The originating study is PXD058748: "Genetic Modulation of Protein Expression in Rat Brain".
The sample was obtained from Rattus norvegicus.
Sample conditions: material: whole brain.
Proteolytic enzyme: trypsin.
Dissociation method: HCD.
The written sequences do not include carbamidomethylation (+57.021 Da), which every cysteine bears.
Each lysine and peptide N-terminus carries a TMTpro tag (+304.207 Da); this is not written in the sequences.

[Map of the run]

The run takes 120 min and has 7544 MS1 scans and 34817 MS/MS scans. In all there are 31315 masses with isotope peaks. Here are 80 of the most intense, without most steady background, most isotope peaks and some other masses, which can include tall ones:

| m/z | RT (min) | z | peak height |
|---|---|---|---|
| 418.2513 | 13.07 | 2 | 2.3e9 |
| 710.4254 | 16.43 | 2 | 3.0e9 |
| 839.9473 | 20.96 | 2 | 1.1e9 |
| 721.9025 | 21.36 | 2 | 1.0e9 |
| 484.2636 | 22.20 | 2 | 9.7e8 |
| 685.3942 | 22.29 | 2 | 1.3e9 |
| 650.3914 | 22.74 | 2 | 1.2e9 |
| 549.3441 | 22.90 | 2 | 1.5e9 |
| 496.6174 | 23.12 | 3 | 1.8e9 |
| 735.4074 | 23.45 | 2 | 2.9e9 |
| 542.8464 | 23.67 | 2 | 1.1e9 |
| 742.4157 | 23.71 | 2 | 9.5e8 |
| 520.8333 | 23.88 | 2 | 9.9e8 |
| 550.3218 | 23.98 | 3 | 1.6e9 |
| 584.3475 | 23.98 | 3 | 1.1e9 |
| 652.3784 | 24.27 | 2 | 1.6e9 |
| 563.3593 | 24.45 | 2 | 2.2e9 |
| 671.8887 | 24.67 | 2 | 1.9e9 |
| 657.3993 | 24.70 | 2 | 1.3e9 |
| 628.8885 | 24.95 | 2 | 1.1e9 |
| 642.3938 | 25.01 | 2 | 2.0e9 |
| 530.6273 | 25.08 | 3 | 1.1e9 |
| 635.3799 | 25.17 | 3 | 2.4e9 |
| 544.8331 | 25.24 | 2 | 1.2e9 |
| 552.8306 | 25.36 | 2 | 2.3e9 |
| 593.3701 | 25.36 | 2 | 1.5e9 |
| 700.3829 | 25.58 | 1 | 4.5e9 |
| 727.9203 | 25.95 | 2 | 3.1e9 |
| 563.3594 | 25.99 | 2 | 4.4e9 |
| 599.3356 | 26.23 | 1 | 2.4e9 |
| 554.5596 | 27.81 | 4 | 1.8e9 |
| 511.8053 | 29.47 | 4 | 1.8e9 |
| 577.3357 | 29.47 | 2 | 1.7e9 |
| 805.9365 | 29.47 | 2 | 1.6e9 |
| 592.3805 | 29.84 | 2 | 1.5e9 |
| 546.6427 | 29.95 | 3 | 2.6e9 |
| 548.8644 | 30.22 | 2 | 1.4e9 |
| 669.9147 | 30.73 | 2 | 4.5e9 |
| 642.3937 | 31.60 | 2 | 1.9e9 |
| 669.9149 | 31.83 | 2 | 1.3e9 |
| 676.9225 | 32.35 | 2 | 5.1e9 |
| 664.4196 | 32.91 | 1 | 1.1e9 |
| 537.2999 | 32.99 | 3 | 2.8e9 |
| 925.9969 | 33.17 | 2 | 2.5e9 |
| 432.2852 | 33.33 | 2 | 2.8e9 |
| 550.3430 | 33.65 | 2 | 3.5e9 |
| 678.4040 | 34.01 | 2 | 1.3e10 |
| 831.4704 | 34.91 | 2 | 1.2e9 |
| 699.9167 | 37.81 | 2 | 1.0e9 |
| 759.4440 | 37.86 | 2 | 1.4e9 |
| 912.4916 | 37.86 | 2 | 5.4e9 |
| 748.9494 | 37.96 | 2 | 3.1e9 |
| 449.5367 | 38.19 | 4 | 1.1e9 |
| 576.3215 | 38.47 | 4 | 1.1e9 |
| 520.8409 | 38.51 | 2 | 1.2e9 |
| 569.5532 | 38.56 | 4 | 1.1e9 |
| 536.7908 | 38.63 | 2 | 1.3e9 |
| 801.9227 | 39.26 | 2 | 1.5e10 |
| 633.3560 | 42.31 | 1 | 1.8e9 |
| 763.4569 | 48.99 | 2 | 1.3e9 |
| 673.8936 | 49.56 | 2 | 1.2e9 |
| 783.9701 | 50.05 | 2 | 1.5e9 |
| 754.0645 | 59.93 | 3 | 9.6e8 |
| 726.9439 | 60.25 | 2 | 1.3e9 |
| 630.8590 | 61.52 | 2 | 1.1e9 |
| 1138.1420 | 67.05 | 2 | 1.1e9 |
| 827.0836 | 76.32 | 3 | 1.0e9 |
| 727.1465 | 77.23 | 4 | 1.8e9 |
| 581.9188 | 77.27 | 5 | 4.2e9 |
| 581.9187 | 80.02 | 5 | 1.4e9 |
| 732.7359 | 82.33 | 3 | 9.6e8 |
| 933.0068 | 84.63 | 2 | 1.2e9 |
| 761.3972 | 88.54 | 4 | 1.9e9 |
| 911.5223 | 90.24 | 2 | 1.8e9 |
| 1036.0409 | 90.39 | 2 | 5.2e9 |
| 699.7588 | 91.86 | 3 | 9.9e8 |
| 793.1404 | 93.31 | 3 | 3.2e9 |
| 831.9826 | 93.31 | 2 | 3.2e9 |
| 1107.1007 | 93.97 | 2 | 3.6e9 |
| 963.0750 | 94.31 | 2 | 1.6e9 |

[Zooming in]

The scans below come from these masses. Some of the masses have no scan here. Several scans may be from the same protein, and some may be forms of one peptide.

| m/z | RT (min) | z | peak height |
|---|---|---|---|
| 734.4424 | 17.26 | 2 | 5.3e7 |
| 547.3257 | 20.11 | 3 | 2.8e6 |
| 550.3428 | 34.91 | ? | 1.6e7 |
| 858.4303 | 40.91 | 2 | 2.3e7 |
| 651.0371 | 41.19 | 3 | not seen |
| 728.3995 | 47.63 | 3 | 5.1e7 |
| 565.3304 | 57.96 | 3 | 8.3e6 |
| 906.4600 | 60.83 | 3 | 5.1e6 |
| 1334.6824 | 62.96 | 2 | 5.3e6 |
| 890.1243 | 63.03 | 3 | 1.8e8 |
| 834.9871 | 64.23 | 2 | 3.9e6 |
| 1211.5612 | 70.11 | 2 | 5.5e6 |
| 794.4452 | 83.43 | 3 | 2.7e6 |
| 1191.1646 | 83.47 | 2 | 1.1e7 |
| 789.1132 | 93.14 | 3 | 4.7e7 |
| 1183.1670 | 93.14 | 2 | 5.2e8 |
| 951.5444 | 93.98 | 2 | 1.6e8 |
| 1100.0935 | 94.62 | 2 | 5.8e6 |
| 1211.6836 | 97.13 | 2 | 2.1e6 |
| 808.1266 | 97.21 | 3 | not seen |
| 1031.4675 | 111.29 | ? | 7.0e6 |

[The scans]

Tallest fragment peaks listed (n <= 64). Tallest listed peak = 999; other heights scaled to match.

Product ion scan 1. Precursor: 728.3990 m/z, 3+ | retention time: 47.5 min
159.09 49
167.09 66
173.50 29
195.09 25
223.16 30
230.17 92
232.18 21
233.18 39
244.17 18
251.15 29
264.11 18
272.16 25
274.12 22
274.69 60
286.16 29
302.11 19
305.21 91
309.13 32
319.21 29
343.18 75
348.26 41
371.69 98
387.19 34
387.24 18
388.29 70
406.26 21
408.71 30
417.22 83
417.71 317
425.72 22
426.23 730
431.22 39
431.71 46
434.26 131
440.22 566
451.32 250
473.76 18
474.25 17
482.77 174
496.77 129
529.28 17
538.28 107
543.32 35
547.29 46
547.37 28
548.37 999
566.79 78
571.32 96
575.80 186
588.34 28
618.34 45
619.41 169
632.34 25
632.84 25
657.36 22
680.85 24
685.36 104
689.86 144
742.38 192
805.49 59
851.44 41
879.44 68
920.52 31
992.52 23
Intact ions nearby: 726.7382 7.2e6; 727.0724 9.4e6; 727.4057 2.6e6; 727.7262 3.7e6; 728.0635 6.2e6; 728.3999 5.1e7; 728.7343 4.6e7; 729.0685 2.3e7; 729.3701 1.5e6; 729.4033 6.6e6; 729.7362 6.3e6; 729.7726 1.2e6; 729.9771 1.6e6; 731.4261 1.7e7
Fragment annotation: {"159.09": "imm(W)", "167.09": "int(GH-CO)", "195.09": "int(GH)", "223.16": "int(HI-CO)", "251.15": "int(HI)", "272.16": "int(ITG)", "274.12": "int(DW-CO)", "274.69": "y2²⁺", "286.16": "b2²⁺", "302.11": "int(DW)", "305.21": "cleaved tag", "309.13": "int(HNG)", "343.18": "b3²⁺", "371.69": "b4²⁺", "387.19": "int(TGID)", "406.26": "a1", "431.22": "b5-H2O²⁺", "431.71": "b5-NH3²⁺", "434.26": "b1", "440.22": "b5²⁺", "451.32": "y1", "496.77": "b6²⁺", "538.28": "b7-H2O²⁺", "543.32": "a2", "547.29": "b7²⁺", "548.37": "y2", "566.79": "b8-H2O²⁺", "571.32": "b2", "575.80": "b8²⁺", "619.41": "y3", "632.34": "b9²⁺", "632.84": "b9²⁺ iso1", "657.36": "a3", "680.85": "b10-H2O²⁺", "685.36": "b3", "689.86": "b10²⁺", "742.38": "b4", "805.49": "y4", "851.44": "a5", "879.44": "b5", "920.52": "y5", "992.52": "b6"}
Match: EHNGHITGIDWAPK (confidence 99%)
From: Actin-related protein 2/3 complex subunit 1A (Arpc1a, Q99PD4)

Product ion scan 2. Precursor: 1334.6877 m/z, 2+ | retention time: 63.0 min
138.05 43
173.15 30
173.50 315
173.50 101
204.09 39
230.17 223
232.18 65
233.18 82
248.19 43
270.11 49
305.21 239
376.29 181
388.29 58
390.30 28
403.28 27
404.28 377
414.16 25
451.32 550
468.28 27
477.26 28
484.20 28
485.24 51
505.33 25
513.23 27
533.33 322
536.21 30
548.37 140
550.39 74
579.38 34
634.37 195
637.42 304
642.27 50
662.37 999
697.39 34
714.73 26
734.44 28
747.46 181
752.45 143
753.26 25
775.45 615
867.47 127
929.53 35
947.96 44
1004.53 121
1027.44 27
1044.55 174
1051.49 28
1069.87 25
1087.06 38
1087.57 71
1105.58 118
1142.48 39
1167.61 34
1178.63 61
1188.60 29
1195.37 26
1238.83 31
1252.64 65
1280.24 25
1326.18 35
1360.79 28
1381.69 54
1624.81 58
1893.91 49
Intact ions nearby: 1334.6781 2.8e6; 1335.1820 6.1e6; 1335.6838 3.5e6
Fragment annotation: {"270.11": "int(PGD)", "305.21": "cleaved tag", "376.29": "a1", "404.28": "b1", "414.16": "int(PGDSG)", "451.32": "y1", "505.33": "a2", "513.23": "int(PGDSGV)", "533.33": "b2", "550.39": "y2", "634.37": "a3", "637.42": "y3", "662.37": "b3", "734.44": "y4-H2O", "747.46": "a4", "752.45": "y4", "775.45": "b4", "867.47": "y5", "929.53": "b6", "1004.53": "y6", "1044.55": "b7", "1087.57": "y7-H2O", "1105.58": "y7", "1188.60": "b9", "1252.64": "y8", "1381.69": "y9", "1624.81": "y12", "1893.91": "y15"}
Match: VEELPGDSGVEFTHDDSVK (confidence 99%)
From: F-box protein 2 (Fbxo2, A0A8I6A9Y7)

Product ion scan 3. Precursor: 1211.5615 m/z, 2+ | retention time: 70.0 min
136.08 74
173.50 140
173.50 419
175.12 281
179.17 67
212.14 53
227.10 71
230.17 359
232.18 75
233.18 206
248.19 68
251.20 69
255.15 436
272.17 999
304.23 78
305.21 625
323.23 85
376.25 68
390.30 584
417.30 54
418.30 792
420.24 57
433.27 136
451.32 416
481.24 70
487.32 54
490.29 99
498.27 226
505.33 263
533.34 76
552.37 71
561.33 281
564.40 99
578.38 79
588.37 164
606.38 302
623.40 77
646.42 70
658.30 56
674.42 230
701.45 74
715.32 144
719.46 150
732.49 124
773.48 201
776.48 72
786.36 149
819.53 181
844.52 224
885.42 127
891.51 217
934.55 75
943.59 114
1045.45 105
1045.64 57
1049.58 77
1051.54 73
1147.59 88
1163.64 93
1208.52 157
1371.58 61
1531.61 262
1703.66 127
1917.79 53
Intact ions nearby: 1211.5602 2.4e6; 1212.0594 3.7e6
Fragment annotation: {"136.08": "imm(Y)", "175.12": "y1", "227.10": "int(PE)", "255.15": "y2-NH3", "272.17": "y2", "305.21": "cleaved tag", "390.30": "a1", "418.30": "b1", "481.24": "y4-NH3", "487.32": "b2-H2O", "498.27": "y4", "505.33": "b2", "578.38": "a3", "588.37": "b3-H2O", "606.38": "b3", "658.30": "y5", "701.45": "b4-H2O", "715.32": "y6", "719.46": "b4", "776.48": "b5", "786.36": "y7", "885.42": "y8", "891.51": "b6", "1045.45": "y9", "1051.54": "b7", "1208.52": "y10", "1371.58": "y11", "1531.61": "y12", "1703.66": "y14", "1917.79": "y16"}
Match: ISTLGDCYYCVAGCPEPR (confidence 99%)
From: Adenylate cyclase type 9 (Adcy9, M0R5U4)

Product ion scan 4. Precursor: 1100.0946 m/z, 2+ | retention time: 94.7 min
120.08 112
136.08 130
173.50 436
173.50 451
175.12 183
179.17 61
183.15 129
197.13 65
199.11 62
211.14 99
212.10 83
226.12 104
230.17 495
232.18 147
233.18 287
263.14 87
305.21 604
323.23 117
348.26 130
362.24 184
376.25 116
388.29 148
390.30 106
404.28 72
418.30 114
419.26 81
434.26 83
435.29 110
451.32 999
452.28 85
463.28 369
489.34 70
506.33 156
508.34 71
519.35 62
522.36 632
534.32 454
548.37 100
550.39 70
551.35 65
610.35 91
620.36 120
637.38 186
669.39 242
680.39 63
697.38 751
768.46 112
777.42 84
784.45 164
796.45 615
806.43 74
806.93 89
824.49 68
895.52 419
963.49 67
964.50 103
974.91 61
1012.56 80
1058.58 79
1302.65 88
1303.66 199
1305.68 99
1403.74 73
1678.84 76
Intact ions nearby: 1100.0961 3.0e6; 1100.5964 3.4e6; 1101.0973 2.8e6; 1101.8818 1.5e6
Fragment annotation: {"120.08": "imm(F)", "136.08": "imm(Y)", "263.14": "int(YV)", "305.21": "cleaved tag", "362.24": "b1", "435.29": "a2", "451.32": "y1", "463.28": "b2", "506.33": "a3", "522.36": "y2", "534.32": "b3", "620.36": "y3-NH3", "637.38": "y3", "669.39": "a4", "697.38": "b4", "768.46": "a5", "784.45": "y4", "796.45": "b5", "895.52": "b6", "1012.56": "y6", "1058.58": "b7", "1302.65": "b9", "1403.74": "y9"}
Match: GTAYVVYEDIFDAK (confidence 99%)
From: Splicing factor 3B, subunit 6 (Sf3b6, M0R835)

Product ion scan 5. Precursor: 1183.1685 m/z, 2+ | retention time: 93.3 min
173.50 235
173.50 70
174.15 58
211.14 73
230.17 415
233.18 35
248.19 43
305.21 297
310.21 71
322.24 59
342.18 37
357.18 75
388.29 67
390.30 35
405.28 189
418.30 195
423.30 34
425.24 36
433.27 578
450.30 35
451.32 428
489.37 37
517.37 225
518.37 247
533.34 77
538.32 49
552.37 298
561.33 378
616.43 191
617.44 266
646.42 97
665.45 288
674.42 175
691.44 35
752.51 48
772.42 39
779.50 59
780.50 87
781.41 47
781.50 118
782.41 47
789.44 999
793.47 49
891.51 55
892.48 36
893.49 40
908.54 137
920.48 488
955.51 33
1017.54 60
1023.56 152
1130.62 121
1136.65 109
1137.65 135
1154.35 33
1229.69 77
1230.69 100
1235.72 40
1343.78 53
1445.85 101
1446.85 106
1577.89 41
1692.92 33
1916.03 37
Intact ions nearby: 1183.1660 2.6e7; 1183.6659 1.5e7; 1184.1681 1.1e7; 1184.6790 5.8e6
Fragment annotation: {"211.14": "int(PL)", "305.21": "cleaved tag", "310.21": "int(PLV)", "342.18": "int(MPL)", "357.18": "int(QLD)", "405.28": "a1", "423.30": "int(PLVL)", "433.27": "b1", "451.32": "y1", "533.34": "a2", "538.32": "int(PLVLD)", "552.37": "y2", "561.33": "b2", "646.42": "a3", "665.45": "y3", "674.42": "b3", "772.42": "b4-NH3", "789.44": "b4", "891.51": "y5-NH3", "892.48": "a5", "893.49": "a5 iso1", "908.54": "y5", "920.48": "b5", "1017.54": "b6", "1023.56": "y6", "1130.62": "b7", "1136.65": "y7", "1137.65": "y7 iso1", "1229.69": "b8", "1230.69": "b8 iso1", "1235.72": "y8", "1445.85": "y10", "1446.85": "y10 iso1", "1916.03": "y14-NH3"}
Match: QQLDMPLVLDQDLTK (confidence 99%)
From: Olfactory marker protein (Omp, P08523)

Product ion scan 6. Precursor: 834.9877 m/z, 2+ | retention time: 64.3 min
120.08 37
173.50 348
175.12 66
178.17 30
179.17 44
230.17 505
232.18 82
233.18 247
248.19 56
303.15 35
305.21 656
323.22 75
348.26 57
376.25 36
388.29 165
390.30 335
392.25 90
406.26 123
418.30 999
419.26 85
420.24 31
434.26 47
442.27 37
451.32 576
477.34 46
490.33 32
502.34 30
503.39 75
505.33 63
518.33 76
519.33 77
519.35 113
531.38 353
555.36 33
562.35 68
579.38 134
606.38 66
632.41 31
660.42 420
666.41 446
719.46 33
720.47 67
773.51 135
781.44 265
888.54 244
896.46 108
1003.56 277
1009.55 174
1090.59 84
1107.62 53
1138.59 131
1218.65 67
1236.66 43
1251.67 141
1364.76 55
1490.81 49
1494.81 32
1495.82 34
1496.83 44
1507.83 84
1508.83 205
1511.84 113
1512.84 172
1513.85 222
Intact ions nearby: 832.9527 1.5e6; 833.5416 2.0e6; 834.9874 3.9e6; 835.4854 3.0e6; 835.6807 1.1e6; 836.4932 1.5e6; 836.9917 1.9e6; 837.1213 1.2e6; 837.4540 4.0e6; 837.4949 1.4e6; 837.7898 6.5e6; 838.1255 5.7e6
Fragment annotation: {"305.21": "cleaved tag", "390.30": "a1", "418.30": "b1", "451.32": "y1", "503.39": "a2", "531.38": "b2", "562.35": "y2-NH3", "579.38": "y2", "660.42": "b3", "666.41": "y3", "773.51": "b4", "781.44": "y4", "888.54": "b5", "896.46": "y5", "1003.56": "b6", "1009.55": "y6", "1090.59": "b7", "1138.59": "y7", "1218.65": "b8", "1251.67": "y8"}
Match: LIELDDSQK (confidence 99%)
From: DENN domain containing 4C (Dennd4c, A0ABK0L1E9)

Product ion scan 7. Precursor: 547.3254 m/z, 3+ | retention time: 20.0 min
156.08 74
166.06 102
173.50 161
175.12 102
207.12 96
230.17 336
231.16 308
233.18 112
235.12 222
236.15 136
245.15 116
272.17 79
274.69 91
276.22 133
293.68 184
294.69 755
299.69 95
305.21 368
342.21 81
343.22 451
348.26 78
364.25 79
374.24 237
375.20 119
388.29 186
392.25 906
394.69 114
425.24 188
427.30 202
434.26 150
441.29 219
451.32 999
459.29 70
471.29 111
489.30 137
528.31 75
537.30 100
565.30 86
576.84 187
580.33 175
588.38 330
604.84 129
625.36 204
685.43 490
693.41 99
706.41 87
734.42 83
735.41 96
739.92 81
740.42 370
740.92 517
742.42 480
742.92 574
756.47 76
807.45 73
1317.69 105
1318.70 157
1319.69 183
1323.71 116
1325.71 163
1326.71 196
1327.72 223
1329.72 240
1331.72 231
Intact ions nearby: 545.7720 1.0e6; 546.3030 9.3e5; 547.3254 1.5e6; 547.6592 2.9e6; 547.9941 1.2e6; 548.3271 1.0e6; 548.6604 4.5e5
Fragment annotation: {"274.69": "y2²⁺", "305.21": "cleaved tag", "364.25": "a1", "392.25": "b1", "451.32": "y1", "580.33": "b3", "693.41": "b4", "807.45": "b5"}
Match: STSLNERPK (confidence 98%)
From: Tuberin (Tsc2, P49816)

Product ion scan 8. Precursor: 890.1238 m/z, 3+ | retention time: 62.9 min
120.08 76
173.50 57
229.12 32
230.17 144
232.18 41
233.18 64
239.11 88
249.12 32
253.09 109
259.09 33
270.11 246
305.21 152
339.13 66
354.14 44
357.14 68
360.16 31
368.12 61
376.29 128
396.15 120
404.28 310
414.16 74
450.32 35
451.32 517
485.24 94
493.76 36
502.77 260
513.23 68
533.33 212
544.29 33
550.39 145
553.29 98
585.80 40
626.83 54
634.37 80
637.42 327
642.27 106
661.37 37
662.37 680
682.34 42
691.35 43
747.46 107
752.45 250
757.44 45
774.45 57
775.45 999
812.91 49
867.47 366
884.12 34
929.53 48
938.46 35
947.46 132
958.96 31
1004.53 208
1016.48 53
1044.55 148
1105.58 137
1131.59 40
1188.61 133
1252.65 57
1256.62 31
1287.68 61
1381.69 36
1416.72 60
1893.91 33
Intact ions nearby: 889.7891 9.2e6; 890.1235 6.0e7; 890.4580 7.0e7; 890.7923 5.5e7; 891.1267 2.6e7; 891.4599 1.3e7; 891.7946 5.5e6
Same neutral mass as scan 2, at another charge and at about the same time. Shared peaks include that scan's y3, y4, y5, y6, y7, y8, y9 and y15.
Fragment annotation: {"120.08": "imm(F)", "229.12": "int(VE)", "239.11": "int(TH)", "249.12": "int(FT)", "253.09": "int(HD)", "259.09": "int(EE)", "270.11": "int(PGD)", "305.21": "cleaved tag", "354.14": "int(THD)", "357.14": "int(PGDS)", "368.12": "int(HDD)", "376.29": "a1", "404.28": "b1", "414.16": "int(PGDSG)", "451.32": "y1", "493.76": "y6-H2O²⁺", "502.77": "y6²⁺", "513.23": "int(PGDSGV)", "533.33": "b2", "544.29": "y7-H2O²⁺", "550.39": "y2", "553.29": "y7²⁺", "626.83": "y8²⁺", "634.37": "a3", "637.42": "y3", "662.37": "b3", "682.34": "y9-H2O²⁺", "691.35": "y9²⁺", "747.46": "a4", "752.45": "y4", "757.44": "b4-H2O", "775.45": "b4", "812.91": "y12²⁺", "867.47": "y5", "884.12": "precursor-H2O³⁺", "929.53": "b6", "938.46": "y15-H2O²⁺", "947.46": "y15²⁺", "958.96": "b15²⁺", "1004.53": "y6", "1016.48": "b16²⁺", "1044.55": "b7", "1105.58": "y7", "1131.59": "b8", "1188.61": "b9", "1252.65": "y8", "1287.68": "b10", "1381.69": "y9", "1416.72": "b11", "1893.91": "y15"}
Match: VEELPGDSGVEFTHDDSVK (confidence 99%)
From: F-box protein 2 (Fbxo2, A0A8I6A9Y7)

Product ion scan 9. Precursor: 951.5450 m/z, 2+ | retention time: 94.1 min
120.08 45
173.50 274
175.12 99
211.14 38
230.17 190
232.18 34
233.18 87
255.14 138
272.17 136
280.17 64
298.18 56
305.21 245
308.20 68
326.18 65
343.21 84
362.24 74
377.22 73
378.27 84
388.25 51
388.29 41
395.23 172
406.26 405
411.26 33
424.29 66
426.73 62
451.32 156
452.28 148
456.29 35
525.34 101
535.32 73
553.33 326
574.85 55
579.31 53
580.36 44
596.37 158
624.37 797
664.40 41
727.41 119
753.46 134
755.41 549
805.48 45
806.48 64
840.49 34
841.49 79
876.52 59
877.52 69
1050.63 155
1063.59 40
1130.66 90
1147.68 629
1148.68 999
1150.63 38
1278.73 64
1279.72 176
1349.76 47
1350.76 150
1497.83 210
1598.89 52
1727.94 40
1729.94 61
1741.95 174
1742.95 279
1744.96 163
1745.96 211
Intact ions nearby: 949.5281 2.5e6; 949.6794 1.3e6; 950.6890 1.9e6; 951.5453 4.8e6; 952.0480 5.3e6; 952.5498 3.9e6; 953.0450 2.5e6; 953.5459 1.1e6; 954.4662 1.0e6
Fragment annotation: {"120.08": "imm(F)", "175.12": "y1", "211.14": "int(PL)", "255.14": "y2-NH3", "272.17": "y2", "280.17": "int(PLS-H2O)", "298.18": "int(PLS)", "305.21": "cleaved tag", "308.20": "int(PPL)", "326.18": "y3-NH3", "343.21": "y3", "378.27": "a1", "395.23": "int(PPLS)", "406.26": "b1", "411.26": "int(PSLI)", "456.29": "y4", "525.34": "a2", "535.32": "b2-H2O", "553.33": "b2", "579.31": "int(PPLSPS)", "596.37": "a3", "624.37": "b3", "727.41": "a4", "753.46": "y7", "755.41": "b4", "840.49": "y8", "1050.63": "y10", "1130.66": "y11-NH3", "1147.68": "y11", "1278.73": "y12", "1349.76": "y13"}
Match: TFAMPPLSPSLIAPR (confidence 99%)
From: Intercellular adhesion molecule 5 (Icam5, D4A435)

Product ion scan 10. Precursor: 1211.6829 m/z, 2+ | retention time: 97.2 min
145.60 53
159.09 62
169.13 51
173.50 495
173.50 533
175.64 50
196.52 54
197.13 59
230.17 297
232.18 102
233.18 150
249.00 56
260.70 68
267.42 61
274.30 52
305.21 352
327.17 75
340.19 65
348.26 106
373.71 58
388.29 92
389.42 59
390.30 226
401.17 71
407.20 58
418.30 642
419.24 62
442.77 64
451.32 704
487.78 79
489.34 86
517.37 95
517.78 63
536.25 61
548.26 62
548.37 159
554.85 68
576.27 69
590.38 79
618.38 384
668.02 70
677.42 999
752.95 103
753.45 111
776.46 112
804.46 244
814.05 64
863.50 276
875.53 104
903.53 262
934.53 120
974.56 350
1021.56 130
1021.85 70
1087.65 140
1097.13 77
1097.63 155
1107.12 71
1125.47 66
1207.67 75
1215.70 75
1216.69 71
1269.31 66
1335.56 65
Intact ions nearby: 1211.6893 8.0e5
Fragment annotation: {"159.09": "imm(W)", "305.21": "cleaved tag", "390.30": "a1", "418.30": "b1", "451.32": "y1", "489.34": "b2", "590.38": "a3", "618.38": "b3", "677.42": "y3", "776.46": "a4", "804.46": "b4", "863.50": "y4", "875.53": "a5", "903.53": "b5", "934.53": "y5", "974.56": "b6", "1021.56": "y6", "1087.65": "b7", "1207.67": "y8", "1215.70": "b8"}
Match: LAEWVAIQSVSAWPEK (confidence 99%)
From: Cytosolic non-specific dipeptidase (Cndp2, Q6Q0N1)

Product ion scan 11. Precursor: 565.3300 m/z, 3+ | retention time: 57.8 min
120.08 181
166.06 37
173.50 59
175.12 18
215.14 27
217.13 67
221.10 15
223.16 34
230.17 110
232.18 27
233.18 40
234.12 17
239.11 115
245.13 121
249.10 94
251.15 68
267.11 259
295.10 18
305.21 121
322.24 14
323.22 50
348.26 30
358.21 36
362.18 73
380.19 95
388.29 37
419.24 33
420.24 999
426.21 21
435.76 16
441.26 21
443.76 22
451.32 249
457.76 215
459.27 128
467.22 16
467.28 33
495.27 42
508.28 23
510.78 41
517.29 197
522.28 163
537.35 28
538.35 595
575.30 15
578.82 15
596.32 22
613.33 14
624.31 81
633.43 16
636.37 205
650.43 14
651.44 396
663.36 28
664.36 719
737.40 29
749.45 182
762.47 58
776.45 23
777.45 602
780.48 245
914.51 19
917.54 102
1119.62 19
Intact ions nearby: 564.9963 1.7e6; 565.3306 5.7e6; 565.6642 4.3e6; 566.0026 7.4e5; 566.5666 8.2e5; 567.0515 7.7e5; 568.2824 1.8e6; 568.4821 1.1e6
Fragment annotation: {"120.08": "imm(F)", "217.13": "int(PF-CO)", "223.16": "int(IH-CO)", "239.11": "int(HE-CO)", "245.13": "int(PF)", "249.10": "int(HE-H2O)", "251.15": "int(IH)", "267.11": "int(HE)", "305.21": "cleaved tag", "358.21": "int(PFI)", "362.18": "int(IHE-H2O)", "380.19": "int(IHE)", "420.24": "b1", "451.32": "y1", "457.76": "b5²⁺", "459.27": "y5²⁺", "467.22": "int(HEIS)", "495.27": "int(PFIH)", "517.29": "b2", "522.28": "b6²⁺", "538.35": "y2", "578.82": "b7²⁺", "613.33": "b8-H2O²⁺", "624.31": "int(PFIHE)", "633.43": "y3-H2O", "636.37": "a3", "651.44": "y3", "664.36": "b3", "737.40": "int(PFIHEI)", "749.45": "a4", "762.47": "y4-H2O", "777.45": "b4", "780.48": "y4", "914.51": "b5", "917.54": "y5"}
Match: DPFIHEISK (confidence 99%)
From: G-protein coupled receptor-associated sorting protein 1 (Gprasp1, Q920R4)

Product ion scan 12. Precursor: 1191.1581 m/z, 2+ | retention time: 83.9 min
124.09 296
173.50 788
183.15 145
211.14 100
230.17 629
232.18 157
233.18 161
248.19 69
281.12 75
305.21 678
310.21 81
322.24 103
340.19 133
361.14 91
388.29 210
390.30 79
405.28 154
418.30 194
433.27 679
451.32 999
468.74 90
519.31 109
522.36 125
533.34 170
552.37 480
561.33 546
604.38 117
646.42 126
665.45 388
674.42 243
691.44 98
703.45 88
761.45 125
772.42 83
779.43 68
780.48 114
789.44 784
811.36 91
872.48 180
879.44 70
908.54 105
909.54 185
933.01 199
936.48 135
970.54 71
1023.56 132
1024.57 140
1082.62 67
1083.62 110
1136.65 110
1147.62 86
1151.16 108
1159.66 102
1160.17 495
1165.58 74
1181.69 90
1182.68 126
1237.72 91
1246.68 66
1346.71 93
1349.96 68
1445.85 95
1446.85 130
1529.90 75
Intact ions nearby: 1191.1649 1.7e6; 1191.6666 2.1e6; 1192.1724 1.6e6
Compared with scan 5, the neutral mass is about 15.98 Da heavier. The peaks in common include scan 5's b4, y1, y2, y3, y5, y6, y7 and y10. Shifted by that mass: that scan's b5 to 936.48.
Fragment annotation: {"183.15": "int(PL-CO)", "211.14": "int(PL)", "305.21": "cleaved tag", "310.21": "int(PLV)", "405.28": "a1", "433.27": "b1", "451.32": "y1", "533.34": "a2", "552.37": "y2", "561.33": "b2", "646.42": "a3", "665.45": "y3", "674.42": "b3", "761.45": "a4", "772.42": "b4-NH3", "780.48": "y4", "789.44": "b4", "872.48": "b5-CH4SO", "908.54": "y5", "936.48": "b5", "1023.56": "y6", "1024.57": "y6 iso1", "1082.62": "b7-CH4SO", "1136.65": "y7", "1181.69": "b8-CH4SO", "1182.68": "b8-CH4SO iso1", "1445.85": "y10", "1446.85": "y10 iso1"}
Match: QQLDM[+15.9949]PLVLDQDLTK (confidence 90%)
From: Olfactory marker protein (Omp, P08523)

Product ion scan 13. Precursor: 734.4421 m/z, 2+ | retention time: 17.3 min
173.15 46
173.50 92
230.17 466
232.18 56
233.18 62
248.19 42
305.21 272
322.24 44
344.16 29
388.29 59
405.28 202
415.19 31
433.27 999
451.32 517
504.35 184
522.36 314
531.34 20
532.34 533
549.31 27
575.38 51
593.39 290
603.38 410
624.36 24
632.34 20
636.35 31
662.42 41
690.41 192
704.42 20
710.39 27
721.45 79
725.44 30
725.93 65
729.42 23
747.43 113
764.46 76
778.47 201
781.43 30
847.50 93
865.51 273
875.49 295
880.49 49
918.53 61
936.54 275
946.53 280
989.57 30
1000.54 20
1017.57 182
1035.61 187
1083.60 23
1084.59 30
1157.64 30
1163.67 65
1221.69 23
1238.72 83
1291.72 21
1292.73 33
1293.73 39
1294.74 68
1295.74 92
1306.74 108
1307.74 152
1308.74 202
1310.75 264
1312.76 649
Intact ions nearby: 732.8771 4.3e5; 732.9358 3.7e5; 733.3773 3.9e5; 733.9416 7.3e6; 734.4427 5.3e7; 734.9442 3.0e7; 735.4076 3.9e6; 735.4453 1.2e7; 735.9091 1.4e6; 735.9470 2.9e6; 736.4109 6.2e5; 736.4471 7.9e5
Fragment annotation: {"305.21": "cleaved tag", "344.16": "int(ASGQ)", "405.28": "a1", "433.27": "b1", "451.32": "y1", "504.35": "a2", "522.36": "y2", "532.34": "b2", "575.38": "a3", "593.39": "y3", "603.38": "b3", "662.42": "a4", "690.41": "b4", "704.42": "y4-NH3", "721.45": "y4", "725.44": "precursor-H2O²⁺", "725.93": "precursor-NH3²⁺", "729.42": "b5-H2O", "747.43": "b5", "778.47": "y5", "847.50": "y6-H2O", "865.51": "y6", "875.49": "b6", "918.53": "y7-H2O", "936.54": "y7", "946.53": "b7", "989.57": "a8", "1000.54": "b8-NH3", "1017.57": "b8", "1035.61": "y8"}
Match: QVASGQAAK (confidence 99%)
From: Microtubule-associated protein 6 (Map6, Q63560)

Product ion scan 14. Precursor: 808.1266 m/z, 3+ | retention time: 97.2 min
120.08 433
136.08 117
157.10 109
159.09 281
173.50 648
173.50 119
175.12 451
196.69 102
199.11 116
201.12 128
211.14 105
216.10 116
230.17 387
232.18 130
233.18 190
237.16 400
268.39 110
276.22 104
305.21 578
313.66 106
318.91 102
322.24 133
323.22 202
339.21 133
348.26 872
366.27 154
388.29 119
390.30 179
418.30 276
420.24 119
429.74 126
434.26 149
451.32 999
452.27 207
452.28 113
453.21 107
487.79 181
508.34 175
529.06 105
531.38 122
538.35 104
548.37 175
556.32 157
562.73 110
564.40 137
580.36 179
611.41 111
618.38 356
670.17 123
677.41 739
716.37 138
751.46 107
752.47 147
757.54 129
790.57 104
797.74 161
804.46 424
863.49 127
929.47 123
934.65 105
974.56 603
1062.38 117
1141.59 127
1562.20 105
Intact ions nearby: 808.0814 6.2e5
Same neutral mass as scan 10, at another charge and at about the same time. Recurring here: that scan's b1, b3, b4, b6, y1, y3 and y4.
Fragment annotation: {"159.09": "imm(W)", "305.21": "cleaved tag", "339.21": "y3²⁺", "390.30": "a1", "418.30": "b1", "451.32": "y1", "580.36": "y2", "618.38": "b3", "677.41": "y3", "804.46": "b4", "863.49": "y4", "974.56": "b6"}
Match: LAEWVAIQSVSAWPEK (confidence 99%)
From: Cytosolic non-specific dipeptidase (Cndp2, Q6Q0N1)

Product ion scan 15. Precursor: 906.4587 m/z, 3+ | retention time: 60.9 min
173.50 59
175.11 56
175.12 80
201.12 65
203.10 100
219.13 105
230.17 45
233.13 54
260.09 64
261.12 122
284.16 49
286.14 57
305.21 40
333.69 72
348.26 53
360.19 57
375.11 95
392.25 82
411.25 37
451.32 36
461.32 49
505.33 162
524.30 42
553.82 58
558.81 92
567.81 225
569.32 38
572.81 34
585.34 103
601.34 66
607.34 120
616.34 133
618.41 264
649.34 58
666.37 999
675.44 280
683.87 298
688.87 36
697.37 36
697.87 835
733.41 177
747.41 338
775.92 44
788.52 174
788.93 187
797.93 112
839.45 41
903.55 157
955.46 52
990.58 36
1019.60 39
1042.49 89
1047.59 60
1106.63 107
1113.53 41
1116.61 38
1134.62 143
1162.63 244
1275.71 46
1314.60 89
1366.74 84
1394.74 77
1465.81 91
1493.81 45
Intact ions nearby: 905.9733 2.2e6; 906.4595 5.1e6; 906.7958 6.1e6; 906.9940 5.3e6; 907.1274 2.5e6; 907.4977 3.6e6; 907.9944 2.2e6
Fragment annotation: {"175.12": "y1", "260.09": "int(DSG)", "286.14": "int(GLD)", "305.21": "cleaved tag", "333.69": "y6²⁺", "375.11": "int(DSGD)", "392.25": "b1", "411.25": "y3", "505.33": "b2", "569.32": "y5", "618.41": "b3", "649.34": "y6-NH3", "666.37": "y6", "675.44": "b4", "788.52": "b5", "903.55": "b6", "955.46": "y9", "990.58": "b7", "1042.49": "y10", "1047.59": "b8", "1113.53": "y11", "1162.63": "b9", "1275.71": "b10", "1314.60": "y14"}
Match: SLLGLDSGDLQGGSASSSDPGTHVR (confidence 99%)
From: Tuberin (Tsc2, P49816)

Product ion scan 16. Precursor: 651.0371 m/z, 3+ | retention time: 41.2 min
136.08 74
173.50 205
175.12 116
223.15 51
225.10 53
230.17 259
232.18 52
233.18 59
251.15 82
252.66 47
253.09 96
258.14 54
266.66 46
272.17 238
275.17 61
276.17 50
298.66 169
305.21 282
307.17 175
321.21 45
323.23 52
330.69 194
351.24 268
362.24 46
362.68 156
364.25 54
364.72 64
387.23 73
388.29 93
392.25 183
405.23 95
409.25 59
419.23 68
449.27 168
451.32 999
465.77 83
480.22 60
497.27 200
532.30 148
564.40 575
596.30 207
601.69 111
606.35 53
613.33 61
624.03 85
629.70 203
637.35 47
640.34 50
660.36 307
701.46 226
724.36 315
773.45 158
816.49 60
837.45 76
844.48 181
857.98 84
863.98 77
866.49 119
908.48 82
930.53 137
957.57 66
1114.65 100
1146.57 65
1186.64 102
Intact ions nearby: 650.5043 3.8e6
Fragment annotation: {"223.15": "int(HL-CO)", "225.10": "int(DH-CO)", "251.15": "int(HL)", "253.09": "int(DH)", "305.21": "cleaved tag", "351.24": "y3²⁺", "364.25": "a1", "392.25": "b1", "449.27": "b2", "451.32": "y1", "465.77": "y5²⁺", "480.22": "int(LNDH)", "532.30": "b3-CH4SO", "564.40": "y2", "596.30": "b3", "629.70": "precursor-CH4SO³⁺", "660.36": "b4-CH4SO", "701.46": "y3", "724.36": "b4", "773.45": "b5-CH4SO", "816.49": "y4", "837.45": "b5", "844.48": "b6-CH4SO", "908.48": "b6", "930.53": "y5", "957.57": "b7-CH4SO", "1114.65": "y7", "1186.64": "b9-CH4SO"}
Match: SGM[+15.9949]QIALNDHLK (confidence 99%)
From: Endothelin receptor type B (Ednrb, P21451)

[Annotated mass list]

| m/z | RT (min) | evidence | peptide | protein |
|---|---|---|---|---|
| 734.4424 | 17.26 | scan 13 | QVASGQAAK | Map6 |
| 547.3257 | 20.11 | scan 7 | STSLNERPK | Tsc2 |
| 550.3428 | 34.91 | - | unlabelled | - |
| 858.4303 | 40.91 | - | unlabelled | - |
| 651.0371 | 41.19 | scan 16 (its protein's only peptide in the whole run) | SGM[+15.9949]QIALNDHLK | Ednrb (rests on one peptide) |
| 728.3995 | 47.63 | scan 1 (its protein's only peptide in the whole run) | EHNGHITGIDWAPK | Arpc1a (rests on one peptide) |
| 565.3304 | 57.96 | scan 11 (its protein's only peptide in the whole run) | DPFIHEISK | Gprasp1 (rests on one peptide) |
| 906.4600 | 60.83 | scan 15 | SLLGLDSGDLQGGSASSSDPGTHVR | Tsc2 |
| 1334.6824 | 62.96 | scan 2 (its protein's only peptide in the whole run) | VEELPGDSGVEFTHDDSVK | Fbxo2 (rests on one peptide) |
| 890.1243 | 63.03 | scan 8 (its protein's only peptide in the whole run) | VEELPGDSGVEFTHDDSVK | Fbxo2 (rests on one peptide) |
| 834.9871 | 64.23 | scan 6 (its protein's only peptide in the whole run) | LIELDDSQK | Dennd4c (rests on one peptide) |
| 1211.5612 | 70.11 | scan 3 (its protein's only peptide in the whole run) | ISTLGDCYYCVAGCPEPR | Adcy9 (rests on one peptide) |
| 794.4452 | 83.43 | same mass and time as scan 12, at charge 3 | QQLDM[+15.9949]PLVLDQDLTK | Omp |
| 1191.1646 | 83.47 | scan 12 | QQLDM[+15.9949]PLVLDQDLTK | Omp |
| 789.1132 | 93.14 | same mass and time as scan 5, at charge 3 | QQLDMPLVLDQDLTK | Omp |
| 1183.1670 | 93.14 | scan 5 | QQLDMPLVLDQDLTK | Omp |
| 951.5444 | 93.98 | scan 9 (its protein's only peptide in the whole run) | TFAMPPLSPSLIAPR | Icam5 (rests on one peptide) |
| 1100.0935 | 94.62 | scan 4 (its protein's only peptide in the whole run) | GTAYVVYEDIFDAK | Sf3b6 (rests on one peptide) |
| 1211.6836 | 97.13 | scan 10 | LAEWVAIQSVSAWPEK | Cndp2 |
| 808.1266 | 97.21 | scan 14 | LAEWVAIQSVSAWPEK | Cndp2 |
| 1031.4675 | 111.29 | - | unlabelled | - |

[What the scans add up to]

- Scans 7 and 15: 2 peptides of Tuberin (Tsc2, P49816). These scans cover residues 937-945 and 1079-1103 of its 1809 residues.